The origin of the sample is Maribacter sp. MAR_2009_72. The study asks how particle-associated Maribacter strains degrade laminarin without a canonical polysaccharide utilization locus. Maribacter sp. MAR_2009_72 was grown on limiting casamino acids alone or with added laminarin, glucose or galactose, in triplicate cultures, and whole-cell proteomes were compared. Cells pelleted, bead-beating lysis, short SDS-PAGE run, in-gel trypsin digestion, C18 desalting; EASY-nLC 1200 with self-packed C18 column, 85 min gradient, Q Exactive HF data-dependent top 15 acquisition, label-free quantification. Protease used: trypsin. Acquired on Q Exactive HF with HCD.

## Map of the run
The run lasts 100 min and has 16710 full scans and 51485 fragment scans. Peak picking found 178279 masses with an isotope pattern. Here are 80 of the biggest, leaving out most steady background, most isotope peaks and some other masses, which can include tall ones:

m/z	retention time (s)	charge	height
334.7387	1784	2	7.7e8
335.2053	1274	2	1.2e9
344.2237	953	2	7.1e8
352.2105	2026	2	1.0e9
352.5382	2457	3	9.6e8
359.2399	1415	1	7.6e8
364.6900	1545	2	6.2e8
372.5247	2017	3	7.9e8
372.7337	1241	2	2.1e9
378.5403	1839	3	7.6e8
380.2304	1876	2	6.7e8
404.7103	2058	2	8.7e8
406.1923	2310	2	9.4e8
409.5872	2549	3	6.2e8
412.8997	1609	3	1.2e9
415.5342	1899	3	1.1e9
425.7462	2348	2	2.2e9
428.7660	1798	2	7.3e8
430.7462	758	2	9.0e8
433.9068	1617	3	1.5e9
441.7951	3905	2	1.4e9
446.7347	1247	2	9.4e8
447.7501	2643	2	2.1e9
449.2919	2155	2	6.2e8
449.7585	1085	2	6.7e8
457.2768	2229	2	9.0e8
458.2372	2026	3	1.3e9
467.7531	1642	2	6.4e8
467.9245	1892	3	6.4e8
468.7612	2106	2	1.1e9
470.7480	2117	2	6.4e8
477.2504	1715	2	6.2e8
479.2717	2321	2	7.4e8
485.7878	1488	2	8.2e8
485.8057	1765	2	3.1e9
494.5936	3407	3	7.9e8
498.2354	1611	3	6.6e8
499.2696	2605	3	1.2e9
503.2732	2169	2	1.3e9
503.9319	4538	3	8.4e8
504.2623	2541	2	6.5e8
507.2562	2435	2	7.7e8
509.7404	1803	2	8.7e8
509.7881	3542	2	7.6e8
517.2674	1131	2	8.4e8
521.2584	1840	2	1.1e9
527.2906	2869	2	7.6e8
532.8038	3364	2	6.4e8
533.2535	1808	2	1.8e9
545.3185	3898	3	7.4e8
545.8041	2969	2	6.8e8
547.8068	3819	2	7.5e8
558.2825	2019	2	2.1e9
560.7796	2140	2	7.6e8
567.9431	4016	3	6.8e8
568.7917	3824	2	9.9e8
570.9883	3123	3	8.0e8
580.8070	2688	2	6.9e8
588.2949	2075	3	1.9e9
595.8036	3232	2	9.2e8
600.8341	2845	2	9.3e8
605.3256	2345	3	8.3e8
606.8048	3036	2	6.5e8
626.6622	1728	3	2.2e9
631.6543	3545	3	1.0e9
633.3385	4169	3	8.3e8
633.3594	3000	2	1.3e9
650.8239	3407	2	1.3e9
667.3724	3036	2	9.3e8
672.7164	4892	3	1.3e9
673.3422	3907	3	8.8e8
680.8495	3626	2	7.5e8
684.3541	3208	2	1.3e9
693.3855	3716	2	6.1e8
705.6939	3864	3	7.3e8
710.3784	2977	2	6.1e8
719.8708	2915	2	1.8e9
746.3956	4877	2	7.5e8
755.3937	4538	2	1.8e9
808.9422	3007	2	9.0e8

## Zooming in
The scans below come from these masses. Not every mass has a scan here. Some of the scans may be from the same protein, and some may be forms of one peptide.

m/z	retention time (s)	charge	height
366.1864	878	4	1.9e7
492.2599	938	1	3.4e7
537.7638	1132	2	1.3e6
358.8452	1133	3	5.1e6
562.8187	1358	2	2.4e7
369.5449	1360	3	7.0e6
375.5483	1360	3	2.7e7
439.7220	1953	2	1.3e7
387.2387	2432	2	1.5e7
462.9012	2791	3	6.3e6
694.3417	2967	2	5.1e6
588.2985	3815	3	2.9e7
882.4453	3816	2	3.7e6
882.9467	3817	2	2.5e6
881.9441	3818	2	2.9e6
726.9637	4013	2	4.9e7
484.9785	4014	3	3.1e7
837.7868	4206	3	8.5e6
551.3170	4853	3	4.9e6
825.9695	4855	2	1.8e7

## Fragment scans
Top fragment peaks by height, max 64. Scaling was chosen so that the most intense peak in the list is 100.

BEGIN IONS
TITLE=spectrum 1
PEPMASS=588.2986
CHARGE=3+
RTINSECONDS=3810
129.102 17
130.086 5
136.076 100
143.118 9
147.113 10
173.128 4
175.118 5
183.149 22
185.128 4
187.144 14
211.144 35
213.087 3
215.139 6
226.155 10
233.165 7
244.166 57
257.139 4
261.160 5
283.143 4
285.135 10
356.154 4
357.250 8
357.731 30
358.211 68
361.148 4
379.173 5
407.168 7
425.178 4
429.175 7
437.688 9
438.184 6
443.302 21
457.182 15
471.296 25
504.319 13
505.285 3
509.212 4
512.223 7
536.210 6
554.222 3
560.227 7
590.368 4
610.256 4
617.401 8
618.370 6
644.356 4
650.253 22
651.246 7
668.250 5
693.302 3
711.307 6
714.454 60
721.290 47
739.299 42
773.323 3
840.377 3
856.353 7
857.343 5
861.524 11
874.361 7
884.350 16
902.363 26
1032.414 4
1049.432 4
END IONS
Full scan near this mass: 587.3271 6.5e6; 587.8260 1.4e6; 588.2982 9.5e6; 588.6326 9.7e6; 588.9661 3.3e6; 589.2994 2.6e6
Annotation:
ion	m/z
y1 +K	147.113
y2 +P	244.166
y3 +I	357.250
y4 +F	504.319
y5 +L	617.401
y6 +P	714.454
y6²⁺	357.731
y7 +F	861.524
b4	425.178
b5 +E	554.222
b7 +NA	739.299
b8 +Y	902.363
b9 +F	1049.432
y1-H2O	129.102
y1-NH3	130.086
y2-H2O	226.155
b2-H2O	213.087
b4-H2O	407.168
b5-H2O	536.210
b6-H2O	650.253
b7-H2O	721.290
b7-H2O²⁺	361.148
b8-H2O	884.350
b9-NH3	1032.414
a7	711.307
PL-CO internal	183.149
PL internal	211.144
LF-CO internal	233.165
LF internal	261.160
FPL internal	358.211
PLFI internal	471.296
FPLF internal	505.285
imm Y	136.076
Candidate peptides: {"ETGHENAYFPLFIPK": "99%"}
Source protein: Proline--tRNA ligase (proS, A0ABY0UNJ0, Maribacter dokdonensis)

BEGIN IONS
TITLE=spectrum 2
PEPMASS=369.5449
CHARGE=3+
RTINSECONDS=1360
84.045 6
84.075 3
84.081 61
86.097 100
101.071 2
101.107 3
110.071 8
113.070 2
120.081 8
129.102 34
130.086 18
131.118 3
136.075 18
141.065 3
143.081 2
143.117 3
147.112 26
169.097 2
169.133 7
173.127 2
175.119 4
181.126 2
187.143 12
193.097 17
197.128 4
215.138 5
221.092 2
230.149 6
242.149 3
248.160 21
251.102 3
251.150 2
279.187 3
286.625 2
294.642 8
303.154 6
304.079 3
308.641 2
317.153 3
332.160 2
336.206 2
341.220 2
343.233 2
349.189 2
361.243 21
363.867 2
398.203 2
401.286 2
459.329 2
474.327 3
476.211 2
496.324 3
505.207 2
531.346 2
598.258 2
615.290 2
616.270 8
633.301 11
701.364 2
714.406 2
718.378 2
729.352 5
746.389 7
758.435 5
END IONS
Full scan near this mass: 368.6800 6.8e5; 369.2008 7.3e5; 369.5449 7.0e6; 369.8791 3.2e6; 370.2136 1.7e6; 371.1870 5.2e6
Annotation:
ion	m/z
y1 +K	147.112
y2 +T	248.160
y3 +L	361.243
y3²⁺	181.126
y4 +I	474.327
y5 +G	531.346
y7²⁺ +GT[Dehydrated]	336.206
y8 +S	758.435
b3 +KGY	349.189
b7	633.301
b7²⁺	317.153
b8 +I	746.389
y1-H2O	129.102
y1-NH3	130.086
y2-H2O	230.149
y3-H2O	343.233
b2-NH3	169.097
b3-NH3	332.160
b5-NH3	476.211
b7-H2O	615.290
b7-NH3	616.270
b7-NH3²⁺	308.641
b8-NH3	729.352
a1	101.107
parent-NH3³⁺	363.867
GT[Dehydrated]-CO internal	113.070
GT[Dehydrated] internal	141.065
LT-CO internal	187.143
GY-CO internal	193.097
LT-H2O internal	197.128
LT internal	215.138
GY internal	221.092
YS internal	251.102
imm K-NH3	84.081
imm L/I	86.097
imm Y	136.075
Candidate peptides: {"KGYSGT[Dehydrated]GILTK": "70%", "KGYS[Dehydrated]GTGILTK": "20%"}
These differ only in where the modification sits.

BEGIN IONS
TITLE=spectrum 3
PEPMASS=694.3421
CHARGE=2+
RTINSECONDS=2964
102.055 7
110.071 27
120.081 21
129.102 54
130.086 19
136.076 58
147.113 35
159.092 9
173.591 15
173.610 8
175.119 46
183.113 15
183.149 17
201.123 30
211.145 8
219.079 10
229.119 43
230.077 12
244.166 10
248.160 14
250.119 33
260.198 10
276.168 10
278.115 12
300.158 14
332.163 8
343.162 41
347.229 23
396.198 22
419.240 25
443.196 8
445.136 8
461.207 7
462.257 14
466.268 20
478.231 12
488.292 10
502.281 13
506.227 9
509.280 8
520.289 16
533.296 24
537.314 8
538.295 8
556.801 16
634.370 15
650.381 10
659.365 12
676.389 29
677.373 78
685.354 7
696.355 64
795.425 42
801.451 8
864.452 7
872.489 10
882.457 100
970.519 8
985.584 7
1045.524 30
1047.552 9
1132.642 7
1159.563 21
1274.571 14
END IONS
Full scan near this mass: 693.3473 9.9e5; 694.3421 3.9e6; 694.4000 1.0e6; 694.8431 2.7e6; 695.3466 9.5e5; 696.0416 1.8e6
Annotation:
ion	m/z
y1 +K	147.113
y2 +L	260.198
y3 +S	347.229
y4 +N[Deamidated]	462.257
y5 +A	533.296
y6 +Y	696.355
y7 +V	795.425
y8 +S	882.457
y9 +Y	1045.524
y10 +N	1159.563
b2 +LD	229.119
b3 +N	343.162
b4 +Y	506.227
y1-H2O	129.102
y1-NH3	130.086
y8-H2O	864.452
a2	201.123
a4	478.231
DN internal	230.077
NY-CO internal	250.119
NY internal	278.115
imm Y	136.076
Candidate peptides: {"LDNYSVYAN[Deamidated]SLK": "99%"}

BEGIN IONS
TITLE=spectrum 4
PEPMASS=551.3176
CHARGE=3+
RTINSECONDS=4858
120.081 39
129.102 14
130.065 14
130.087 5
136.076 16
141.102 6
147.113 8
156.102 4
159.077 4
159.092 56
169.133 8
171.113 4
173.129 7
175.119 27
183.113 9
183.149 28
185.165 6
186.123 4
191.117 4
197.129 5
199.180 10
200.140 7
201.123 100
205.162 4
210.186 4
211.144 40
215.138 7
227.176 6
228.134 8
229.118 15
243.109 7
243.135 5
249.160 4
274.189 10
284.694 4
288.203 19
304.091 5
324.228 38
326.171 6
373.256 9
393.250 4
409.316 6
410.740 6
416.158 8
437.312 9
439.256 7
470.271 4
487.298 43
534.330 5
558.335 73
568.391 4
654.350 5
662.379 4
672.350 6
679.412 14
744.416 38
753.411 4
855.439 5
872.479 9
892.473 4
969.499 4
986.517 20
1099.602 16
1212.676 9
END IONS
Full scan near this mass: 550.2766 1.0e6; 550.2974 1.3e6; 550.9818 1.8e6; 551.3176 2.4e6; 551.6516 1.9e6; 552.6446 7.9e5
Annotation:
ion	m/z
y1 +R	175.119
y2 +V	274.189
y3 +V	373.256
y4 +N	487.298
y5 +A	558.335
y6 +W	744.416
y7 +Q	872.479
y8 +N	986.517
y9 +I	1099.602
y10 +L	1212.676
b2 +DL	229.118
b3 +P	326.171
b4 +L	439.256
y4-NH3	470.271
y7-NH3	855.439
y8-NH3	969.499
b5-H2O	534.330
a2	201.123
LP-CO internal	183.149
LL-CO internal	199.180
IN-CO internal	200.140
LP internal	211.144
LL internal	227.176
IN internal	228.134
NQ internal	243.109
LPL internal	324.228
LPLL internal	437.312
PLLINQ internal	679.412
imm W	159.092
Candidate peptides: {"DLPLLINQWANVVR via the M+1 peak": "99%"}
Source protein: Proline--tRNA ligase (proS, A0ABY0UNJ0, Maribacter dokdonensis)

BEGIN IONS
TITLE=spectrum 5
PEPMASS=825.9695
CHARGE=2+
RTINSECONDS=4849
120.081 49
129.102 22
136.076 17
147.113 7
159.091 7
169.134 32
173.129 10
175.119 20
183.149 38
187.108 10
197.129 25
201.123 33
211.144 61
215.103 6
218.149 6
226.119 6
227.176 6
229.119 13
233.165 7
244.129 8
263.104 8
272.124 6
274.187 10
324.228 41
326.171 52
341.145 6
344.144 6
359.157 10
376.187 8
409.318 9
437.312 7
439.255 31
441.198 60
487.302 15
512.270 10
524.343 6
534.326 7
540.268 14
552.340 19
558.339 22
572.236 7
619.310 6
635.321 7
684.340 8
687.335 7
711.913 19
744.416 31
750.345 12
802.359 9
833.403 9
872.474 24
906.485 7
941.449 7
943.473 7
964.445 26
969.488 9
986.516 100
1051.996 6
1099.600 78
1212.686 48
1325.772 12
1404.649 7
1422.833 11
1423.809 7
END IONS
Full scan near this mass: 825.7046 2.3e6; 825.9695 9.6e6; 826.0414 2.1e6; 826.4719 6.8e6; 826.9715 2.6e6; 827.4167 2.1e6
Annotation:
ion	m/z
y1 +R	175.119
y2 +V	274.187
y4 +NV	487.302
y5 +A	558.339
y6 +W	744.416
y7 +Q	872.474
y8 +N	986.516
y9 +I	1099.600
y10 +L	1212.686
y11 +L	1325.772
y12 +P	1422.833
y12²⁺	711.913
b2 +DL	229.119
b3 +P	326.171
b4 +L	439.255
b5 +L	552.340
y8-NH3	969.488
b5-H2O	534.326
a2	201.123
a5	524.343
LP-CO internal	183.149
LP internal	211.144
LL internal	227.176
LPL internal	324.228
LPLL internal	437.312
imm W	159.091
Candidate peptides: {"DLPLLINQWANVVR": "99%"}
Source protein: Proline--tRNA ligase (proS, A0ABY0UNJ0, Maribacter dokdonensis)

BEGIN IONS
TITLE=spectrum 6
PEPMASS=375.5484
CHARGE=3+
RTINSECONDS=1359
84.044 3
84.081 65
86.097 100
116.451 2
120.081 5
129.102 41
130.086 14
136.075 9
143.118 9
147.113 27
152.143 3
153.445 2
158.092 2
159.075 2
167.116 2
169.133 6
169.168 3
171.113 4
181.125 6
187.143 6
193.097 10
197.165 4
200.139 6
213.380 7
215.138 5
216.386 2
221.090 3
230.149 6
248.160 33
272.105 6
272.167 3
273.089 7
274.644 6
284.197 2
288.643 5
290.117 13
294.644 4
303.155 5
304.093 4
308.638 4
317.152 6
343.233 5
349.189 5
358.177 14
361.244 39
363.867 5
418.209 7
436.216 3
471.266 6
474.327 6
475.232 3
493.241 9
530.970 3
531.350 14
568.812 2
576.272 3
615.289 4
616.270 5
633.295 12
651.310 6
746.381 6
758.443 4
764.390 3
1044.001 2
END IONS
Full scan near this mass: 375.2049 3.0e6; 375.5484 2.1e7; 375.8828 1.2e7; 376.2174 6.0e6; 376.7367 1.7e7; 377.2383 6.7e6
Annotation:
ion	m/z
y1 +K	147.113
y2 +T	248.160
y3 +L	361.244
y3²⁺	181.125
y4 +I	474.327
y5 +G	531.350
b3 +KGY	349.189
b4 +S	436.216
b5 +G	493.241
b7 +TG	651.310
b8 +I	764.390
y1-H2O	129.102
y1-NH3	130.086
y2-H2O	230.149
y3-H2O	343.233
y8-H2O	758.443
b4-H2O	418.209
b5-H2O	475.232
b6-H2O	576.272
b6-H2O²⁺	288.643
b7-H2O	633.295
b7-H2O²⁺	317.152
b8-H2O	746.381
GI-CO internal	143.118
GT internal	159.075
GI internal	171.113
LT-CO internal	187.143
GY-CO internal	193.097
LT internal	215.138
GY internal	221.090
GIL internal	284.197
imm K-NH3	84.081
imm L/I	86.097
imm Y	136.075
Candidate peptides: {"KGYSGTGILTK": "99%"}

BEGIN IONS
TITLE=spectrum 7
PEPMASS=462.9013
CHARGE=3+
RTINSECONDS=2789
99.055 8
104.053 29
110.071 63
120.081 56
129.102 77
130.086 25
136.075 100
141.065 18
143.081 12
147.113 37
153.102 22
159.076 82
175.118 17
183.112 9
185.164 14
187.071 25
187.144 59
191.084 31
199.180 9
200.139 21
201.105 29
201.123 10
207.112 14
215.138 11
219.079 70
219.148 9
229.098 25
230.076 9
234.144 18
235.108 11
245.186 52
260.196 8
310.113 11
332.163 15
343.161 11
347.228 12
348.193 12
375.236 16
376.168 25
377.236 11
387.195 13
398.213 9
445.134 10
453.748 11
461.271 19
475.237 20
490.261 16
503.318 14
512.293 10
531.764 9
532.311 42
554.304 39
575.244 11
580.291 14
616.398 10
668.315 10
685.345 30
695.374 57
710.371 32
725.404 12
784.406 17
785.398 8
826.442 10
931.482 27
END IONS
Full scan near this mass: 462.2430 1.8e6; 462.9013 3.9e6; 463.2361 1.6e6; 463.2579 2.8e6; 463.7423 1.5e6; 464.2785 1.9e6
Relative to scan 3, this peptide measures about 0.99 Da lighter. Recurring here: scan 3's b3, y1, y2 and y3. Moved by the same mass: that scan's y4 to 461.271, y5 to 532.311, y6 to 695.374.
Annotation:
ion	m/z
y1 +K	147.113
y2 +L	260.196
y3 +S	347.228
y4 +N	461.271
y5 +A	532.311
y6 +Y	695.374
y6²⁺	348.193
b3 +LDN	343.161
y1-H2O	129.102
y1-NH3	130.086
b5-H2O	575.244
a2	201.123
imm Y	136.075
Candidate peptides: {"LDNYSVYANSLK": "99%"}

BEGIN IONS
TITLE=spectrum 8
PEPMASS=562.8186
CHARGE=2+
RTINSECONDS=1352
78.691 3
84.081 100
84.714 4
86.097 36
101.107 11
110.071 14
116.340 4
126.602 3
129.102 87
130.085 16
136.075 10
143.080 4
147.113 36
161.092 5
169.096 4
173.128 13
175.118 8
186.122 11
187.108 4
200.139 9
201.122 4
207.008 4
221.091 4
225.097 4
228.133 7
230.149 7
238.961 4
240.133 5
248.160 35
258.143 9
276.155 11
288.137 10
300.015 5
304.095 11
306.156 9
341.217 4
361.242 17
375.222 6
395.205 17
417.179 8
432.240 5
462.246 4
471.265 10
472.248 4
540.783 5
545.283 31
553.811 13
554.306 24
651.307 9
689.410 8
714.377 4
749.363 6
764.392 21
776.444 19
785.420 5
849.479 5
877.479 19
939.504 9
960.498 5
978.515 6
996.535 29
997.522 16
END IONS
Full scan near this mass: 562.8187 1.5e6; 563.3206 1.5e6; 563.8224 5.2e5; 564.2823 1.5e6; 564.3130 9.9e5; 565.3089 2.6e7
The same neutral mass as scan 6, at another charge and at about the same time. The peaks in common include scan 6's b7, b8, y1, y2 and y3.
Annotation:
ion	m/z
y1 +K	147.113
y2 +T	248.160
y3 +L	361.242
y7	689.410
y8 +S	776.444
y9 +Y	939.504
y10 +G	996.535
b2 +KG	186.122
b7	651.307
b8 +I	764.392
b9 +L	877.479
b10 +T	978.515
y1-H2O	129.102
y1-NH3	130.085
y2-H2O	230.149
b2-NH3	169.096
b10-H2O	960.498
a1	101.107
a9	849.479
parent-H2O²⁺	553.811
parent-NH3²⁺	554.306
GY internal	221.091
imm K-NH3	84.081
imm L/I	86.097
imm Y	136.075
Candidate peptides: {"KGYSGTGILTK": "99%"}

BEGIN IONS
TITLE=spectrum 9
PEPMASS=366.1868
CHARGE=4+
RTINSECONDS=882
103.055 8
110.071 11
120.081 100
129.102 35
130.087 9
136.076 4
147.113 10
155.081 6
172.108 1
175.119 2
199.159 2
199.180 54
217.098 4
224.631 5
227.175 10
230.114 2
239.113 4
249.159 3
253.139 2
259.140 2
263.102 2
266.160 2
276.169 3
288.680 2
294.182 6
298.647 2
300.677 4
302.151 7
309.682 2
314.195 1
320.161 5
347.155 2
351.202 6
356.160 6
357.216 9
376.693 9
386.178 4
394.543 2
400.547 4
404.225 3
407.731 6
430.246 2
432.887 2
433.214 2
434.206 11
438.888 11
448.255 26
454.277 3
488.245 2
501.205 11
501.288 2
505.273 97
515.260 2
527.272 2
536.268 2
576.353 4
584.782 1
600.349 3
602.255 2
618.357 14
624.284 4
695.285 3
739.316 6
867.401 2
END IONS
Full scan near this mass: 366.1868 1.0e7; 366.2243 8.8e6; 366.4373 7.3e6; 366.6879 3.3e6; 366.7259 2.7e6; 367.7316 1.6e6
Annotation:
ion	m/z
y1 +K	147.113
y2 +F	294.182
y3 +G	351.202
y4 +P	448.255
y4²⁺	224.631
y5 +K	576.353
y5²⁺	288.680
y7²⁺ +TH	407.731
y10³⁺ +NRD	400.547
y11³⁺ +D	438.888
b2 +FD	263.102
b10²⁺	584.782
y1-H2O	129.102
y1-NH3	130.087
y2-H2O	276.169
y4-H2O	430.246
PGF internal	302.151
DNR internal	386.178
DNRD internal	501.205
imm H	110.071
imm F	120.081
Candidate peptides: {"FDNRDTHKPGFK": "99%"}
Source protein: Proline--tRNA ligase (proS, A0ABY0UNJ0, Maribacter dokdonensis)

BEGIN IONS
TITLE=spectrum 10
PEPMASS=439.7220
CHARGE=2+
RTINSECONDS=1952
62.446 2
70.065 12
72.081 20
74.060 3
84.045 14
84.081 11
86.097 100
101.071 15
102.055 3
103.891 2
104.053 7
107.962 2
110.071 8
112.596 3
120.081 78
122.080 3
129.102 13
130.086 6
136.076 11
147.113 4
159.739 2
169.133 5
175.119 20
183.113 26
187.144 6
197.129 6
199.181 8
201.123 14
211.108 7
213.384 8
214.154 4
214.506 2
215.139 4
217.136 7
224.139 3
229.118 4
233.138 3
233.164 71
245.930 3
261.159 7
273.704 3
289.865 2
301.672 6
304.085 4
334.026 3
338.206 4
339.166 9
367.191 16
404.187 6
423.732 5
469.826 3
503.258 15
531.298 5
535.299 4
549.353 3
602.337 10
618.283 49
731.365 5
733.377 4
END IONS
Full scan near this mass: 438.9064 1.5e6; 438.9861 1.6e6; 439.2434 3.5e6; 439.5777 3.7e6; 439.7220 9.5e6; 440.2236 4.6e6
Annotation:
ion	m/z
y1 +R	175.119
y3 +ND	404.187
y4 +V	503.258
y5 +D	618.283
y6 +I	731.365
b2 +FI	261.159
a2	233.164
ID-CO internal	201.123
ID internal	229.118
imm V	72.081
imm L/I	86.097
imm F	120.081
Candidate peptides: {"FIDVNDR": "95%"}

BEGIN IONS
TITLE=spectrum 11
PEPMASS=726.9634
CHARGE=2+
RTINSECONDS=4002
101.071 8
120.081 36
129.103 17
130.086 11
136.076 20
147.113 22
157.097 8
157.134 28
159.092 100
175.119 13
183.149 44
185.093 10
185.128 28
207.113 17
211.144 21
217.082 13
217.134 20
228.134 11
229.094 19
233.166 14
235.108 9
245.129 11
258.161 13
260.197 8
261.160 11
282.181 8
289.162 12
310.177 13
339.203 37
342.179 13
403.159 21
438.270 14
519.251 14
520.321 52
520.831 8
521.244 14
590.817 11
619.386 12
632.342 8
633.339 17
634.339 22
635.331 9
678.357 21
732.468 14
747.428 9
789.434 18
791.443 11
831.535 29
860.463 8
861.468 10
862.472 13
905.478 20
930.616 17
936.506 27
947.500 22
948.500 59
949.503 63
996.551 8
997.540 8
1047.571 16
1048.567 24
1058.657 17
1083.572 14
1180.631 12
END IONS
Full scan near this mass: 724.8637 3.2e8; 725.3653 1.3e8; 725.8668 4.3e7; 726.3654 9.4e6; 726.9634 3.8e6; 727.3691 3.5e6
Annotation:
ion	m/z
y1 +K	147.113
y2 +Y	310.177
y4 +PI	520.321
y5 +V	619.386
y6 +I	732.468
y7 +V	831.535
y8 +V	930.616
y9 +Q	1058.657
b2 +LA	185.128
b3 +P	282.181
y1-H2O	129.103
y1-NH3	130.086
a2	157.134
PIQ internal	339.203
PIQV internal	438.270
imm Q	101.071
imm Y	136.076
Candidate peptides: {"LAPIQVVIVPIYK": "99%"}
Source protein: Proline--tRNA ligase (proS, A0ABY0UNJ0, Maribacter dokdonensis)
Probably mixed in: ALSPFFSEEALIK (2+, m/z 726.39): y2 260.197, y7 789.434, y8 936.506, y9 1083.572, y10 1180.631

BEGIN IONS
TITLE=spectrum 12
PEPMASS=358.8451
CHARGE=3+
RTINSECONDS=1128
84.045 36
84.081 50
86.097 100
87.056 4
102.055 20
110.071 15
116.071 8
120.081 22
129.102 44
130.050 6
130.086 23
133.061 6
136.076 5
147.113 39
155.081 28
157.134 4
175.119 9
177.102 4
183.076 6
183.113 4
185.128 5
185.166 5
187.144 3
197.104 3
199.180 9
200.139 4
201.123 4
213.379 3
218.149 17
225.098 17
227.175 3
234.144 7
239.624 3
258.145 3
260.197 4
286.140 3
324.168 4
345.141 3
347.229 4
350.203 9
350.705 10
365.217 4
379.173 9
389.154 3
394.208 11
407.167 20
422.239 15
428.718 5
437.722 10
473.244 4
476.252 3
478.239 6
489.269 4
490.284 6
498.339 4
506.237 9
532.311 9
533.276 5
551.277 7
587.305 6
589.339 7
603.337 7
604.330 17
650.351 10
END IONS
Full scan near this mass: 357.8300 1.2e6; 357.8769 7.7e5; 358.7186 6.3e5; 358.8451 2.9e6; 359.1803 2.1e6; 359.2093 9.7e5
Annotation:
ion	m/z
y1 +K	147.113
y2 +A	218.149
y3 +F	365.217
y3²⁺	183.113
y4 +G	422.239
y5 +E	551.277
y6 +V	650.351
y7²⁺ +H	394.208
y8²⁺ +S	437.722
y9²⁺ +A	473.244
y1-H2O	129.102
y1-NH3	130.086
y2-H2O	200.139
y2-NH3	201.123
y5-H2O	533.276
y8-H2O²⁺	428.718
b2-H2O	183.076
b4-H2O	407.167
b5-H2O	506.237
a1	102.055
VEG internal	286.140
SHV internal	324.168
imm E-H2O	84.045
imm K-NH3	84.081
imm H	110.071
imm F	120.081
Candidate peptides: {"EASHVEGFAK": "99%"}
Source protein: Proline--tRNA ligase (proS, A0ABY0UNJ0, Maribacter dokdonensis)

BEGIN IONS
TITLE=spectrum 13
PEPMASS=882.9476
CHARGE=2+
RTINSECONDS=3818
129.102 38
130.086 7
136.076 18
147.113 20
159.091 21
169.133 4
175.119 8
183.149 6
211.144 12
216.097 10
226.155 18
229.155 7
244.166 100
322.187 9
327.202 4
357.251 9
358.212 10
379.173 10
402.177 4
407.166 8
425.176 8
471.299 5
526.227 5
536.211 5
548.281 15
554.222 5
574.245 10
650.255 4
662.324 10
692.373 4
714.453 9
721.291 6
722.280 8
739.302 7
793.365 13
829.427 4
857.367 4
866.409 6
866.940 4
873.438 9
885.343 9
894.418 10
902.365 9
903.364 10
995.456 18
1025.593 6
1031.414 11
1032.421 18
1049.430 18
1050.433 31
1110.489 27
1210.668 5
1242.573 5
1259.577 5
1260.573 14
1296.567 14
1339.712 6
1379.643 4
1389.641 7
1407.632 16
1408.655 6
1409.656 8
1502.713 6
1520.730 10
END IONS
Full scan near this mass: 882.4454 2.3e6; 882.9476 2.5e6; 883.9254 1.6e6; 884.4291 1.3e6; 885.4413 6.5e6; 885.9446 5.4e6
Annotation:
ion	m/z
y1 +K	147.113
y2 +P	244.166
y3 +I	357.251
y6 +PLF	714.453
b4	425.176
b5 +E	554.222
b7 +NA	739.302
b8 +Y	902.365
b9 +F	1049.430
b11 +PL	1259.577
y1-H2O	129.102
y1-NH3	130.086
y2-H2O	226.155
b4-H2O	407.166
b5-H2O	536.211
b6-H2O	650.255
b7-H2O	721.291
b7-NH3	722.280
b8-NH3	885.343
b9-H2O	1031.414
b9-NH3	1032.421
b13-NH3	1502.713
a5	526.227
parent-NH3²⁺	873.438
PL-CO internal	183.149
PL internal	211.144
FPL internal	358.212
PLFI internal	471.299
imm Y	136.076
b8 M+1	903.364
b9 M+1	1050.433
b11 M+1	1260.573
Candidate peptides: {"ETGHENAYFPLFIPK via the M+2 peak": "99%"}
Source protein: Proline--tRNA ligase (proS, A0ABY0UNJ0, Maribacter dokdonensis)

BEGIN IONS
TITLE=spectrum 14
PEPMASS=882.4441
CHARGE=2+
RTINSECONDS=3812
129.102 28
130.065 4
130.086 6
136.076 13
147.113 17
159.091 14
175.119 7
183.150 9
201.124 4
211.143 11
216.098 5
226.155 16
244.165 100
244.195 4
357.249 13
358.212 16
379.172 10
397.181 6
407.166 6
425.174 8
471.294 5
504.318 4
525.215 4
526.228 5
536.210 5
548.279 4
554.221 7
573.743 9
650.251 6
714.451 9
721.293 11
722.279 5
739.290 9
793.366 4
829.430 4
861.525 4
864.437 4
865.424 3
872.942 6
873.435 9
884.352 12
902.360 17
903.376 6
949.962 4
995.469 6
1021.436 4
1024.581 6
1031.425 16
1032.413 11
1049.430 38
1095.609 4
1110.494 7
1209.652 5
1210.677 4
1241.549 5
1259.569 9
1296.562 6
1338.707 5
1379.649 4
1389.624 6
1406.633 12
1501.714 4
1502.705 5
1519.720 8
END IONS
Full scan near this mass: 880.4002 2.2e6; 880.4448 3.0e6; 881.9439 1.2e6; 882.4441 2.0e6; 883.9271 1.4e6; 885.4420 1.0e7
Annotation:
ion	m/z
y1 +K	147.113
y2 +P	244.165
y3 +I	357.249
y4 +F	504.318
y6 +PL	714.451
y7 +F	861.525
y8 +Y	1024.581
y9 +A	1095.609
y10 +N	1209.652
y11 +E	1338.707
b4	425.174
b5 +E	554.221
b7 +NA	739.290
b8 +Y	902.360
b9 +F	1049.430
b9²⁺	525.215
b10²⁺ +P	573.743
b11 +L	1259.569
b12 +F	1406.633
b13 +I	1519.720
y1-H2O	129.102
y1-NH3	130.086
y2-H2O	226.155
b4-H2O	407.166
b5-H2O	536.210
b6-H2O	650.251
b7-H2O	721.293
b7-NH3	722.279
b8-H2O	884.352
b9-H2O	1031.425
b9-NH3	1032.413
b11-H2O	1241.549
b12-NH3	1389.624
b13-H2O	1501.714
b13-NH3	1502.705
a4	397.181
a5	526.228
a9	1021.436
parent-H2O²⁺	872.942
parent-NH3²⁺	873.435
PL-CO internal	183.150
PL internal	211.143
FPL internal	358.212
PLFI internal	471.294
imm Y	136.076
Candidate peptides: {"ETGHENAYFPLFIPK via the M+1 peak": "99%"}
Source protein: Proline--tRNA ligase (proS, A0ABY0UNJ0, Maribacter dokdonensis)

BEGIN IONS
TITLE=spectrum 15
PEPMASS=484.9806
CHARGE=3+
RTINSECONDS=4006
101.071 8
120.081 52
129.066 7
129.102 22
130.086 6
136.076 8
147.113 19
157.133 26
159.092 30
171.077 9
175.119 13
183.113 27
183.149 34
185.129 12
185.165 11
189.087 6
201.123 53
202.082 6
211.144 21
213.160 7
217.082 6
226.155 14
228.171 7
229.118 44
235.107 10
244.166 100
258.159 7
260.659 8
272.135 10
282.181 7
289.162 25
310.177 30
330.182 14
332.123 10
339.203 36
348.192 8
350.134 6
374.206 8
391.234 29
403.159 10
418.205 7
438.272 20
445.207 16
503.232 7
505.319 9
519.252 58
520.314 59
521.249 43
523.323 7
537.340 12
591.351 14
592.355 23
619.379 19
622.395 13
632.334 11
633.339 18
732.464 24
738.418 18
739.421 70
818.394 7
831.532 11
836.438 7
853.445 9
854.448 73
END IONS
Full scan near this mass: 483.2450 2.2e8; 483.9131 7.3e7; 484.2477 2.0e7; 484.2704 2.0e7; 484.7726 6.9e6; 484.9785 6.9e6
The same neutral mass as scan 11, in a different charge state and at about the same time. The peaks in common include that scan's b2, b3, y1, y2, y4, y5, y6 and y7.
Annotation:
ion	m/z
y1 +K	147.113
y2 +Y	310.177
y4 +PI	520.314
y4²⁺	260.659
y5 +V	619.379
y6 +I	732.464
y7 +V	831.532
b2 +LA	185.129
b3 +P	282.181
b5 +IQ	523.323
b6 +V	622.395
y1-H2O	129.102
y1-NH3	130.086
b5-H2O	505.319
a2	157.133
imm Q	101.071
imm Y	136.076
Candidate peptides: {"LAPIQVVIVPIYK": "90%"}
Source protein: Proline--tRNA ligase (proS, A0ABY0UNJ0, Maribacter dokdonensis)
Probably mixed in: IDFSIFPK (2+, m/z 483.77): b2 229.118, y2 244.166, y3 391.234, y5 591.351, y6 738.418, y7 853.445

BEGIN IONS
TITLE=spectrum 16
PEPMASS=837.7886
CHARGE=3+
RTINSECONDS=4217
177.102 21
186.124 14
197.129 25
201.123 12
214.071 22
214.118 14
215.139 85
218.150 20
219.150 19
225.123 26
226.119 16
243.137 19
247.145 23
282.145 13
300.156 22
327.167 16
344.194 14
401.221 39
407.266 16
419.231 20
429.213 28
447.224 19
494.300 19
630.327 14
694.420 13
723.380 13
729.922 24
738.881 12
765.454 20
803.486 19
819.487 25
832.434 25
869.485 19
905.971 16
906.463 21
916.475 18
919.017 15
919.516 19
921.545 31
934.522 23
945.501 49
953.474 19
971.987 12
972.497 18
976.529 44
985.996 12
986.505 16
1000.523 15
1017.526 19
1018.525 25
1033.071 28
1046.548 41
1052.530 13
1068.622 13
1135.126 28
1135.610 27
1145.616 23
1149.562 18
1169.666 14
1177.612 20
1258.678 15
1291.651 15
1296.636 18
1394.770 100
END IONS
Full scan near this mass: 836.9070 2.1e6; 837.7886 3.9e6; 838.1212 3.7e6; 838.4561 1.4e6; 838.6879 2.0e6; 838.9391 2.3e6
Annotation:
ion	m/z
y2 +AK	218.150
y4 +YI	494.300
y6 +SI	694.420
y7 +A	765.454
y9 +GV	921.545
y10 +F	1068.622
y11 +T	1169.666
y13 +PQ	1394.770
y16²⁺ +TNK	869.485
y17²⁺ +V	919.017
y18²⁺ +D	976.529
y19²⁺ +I	1033.071
y21²⁺ +GF	1135.126
b2 +EI	243.137
b3 +G	300.156
b4 +F	447.224
y2-NH3	201.123
b2-H2O	225.123
b3-H2O	282.145
b4-H2O	429.213
b19-H2O²⁺	1000.523
a2	215.139
a4	419.231
PQ internal	226.119
PQT internal	327.167
TNK internal	344.194
PQTFGV internal	630.327
y17²⁺ M+1	919.516
Candidate peptides: {"EIGFIDVTNKPQTFGVASIYIAK": "99%"}

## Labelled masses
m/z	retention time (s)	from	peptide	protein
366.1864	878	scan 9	FDNRDTHKPGFK	proS
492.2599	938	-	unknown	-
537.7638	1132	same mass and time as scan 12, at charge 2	EASHVEGFAK	proS
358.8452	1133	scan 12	EASHVEGFAK	proS
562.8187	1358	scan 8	KGYSGTGILTK	-
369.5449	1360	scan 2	KGYSGT[Dehydrated]GILTK (site uncertain)	-
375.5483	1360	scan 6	KGYSGTGILTK	-
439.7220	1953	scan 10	FIDVNDR	-
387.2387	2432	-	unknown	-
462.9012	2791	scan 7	LDNYSVYANSLK	-
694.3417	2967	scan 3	LDNYSVYAN[Deamidated]SLK	-
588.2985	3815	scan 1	ETGHENAYFPLFIPK	proS
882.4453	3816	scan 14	ETGHENAYFPLFIPK via the M+1 peak	proS
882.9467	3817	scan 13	ETGHENAYFPLFIPK via the M+2 peak	proS
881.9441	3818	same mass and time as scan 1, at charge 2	ETGHENAYFPLFIPK	proS
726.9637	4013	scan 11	LAPIQVVIVPIYK	proS
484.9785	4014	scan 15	LAPIQVVIVPIYK	proS
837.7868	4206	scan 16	EIGFIDVTNKPQTFGVASIYIAK	-
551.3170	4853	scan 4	DLPLLINQWANVVR via the M+1 peak	proS
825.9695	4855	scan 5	DLPLLINQWANVVR	proS

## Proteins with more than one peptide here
- Scans 1, 4, 5, 9, 11, 12, 13, 14 and 15: 5 peptides of Proline--tRNA ligase (proS, A0ABY0UNJ0, Maribacter dokdonensis). These scans cover residues 58-72, 78-87, 141-154, 297-309 and 337-348 of its 491 residues.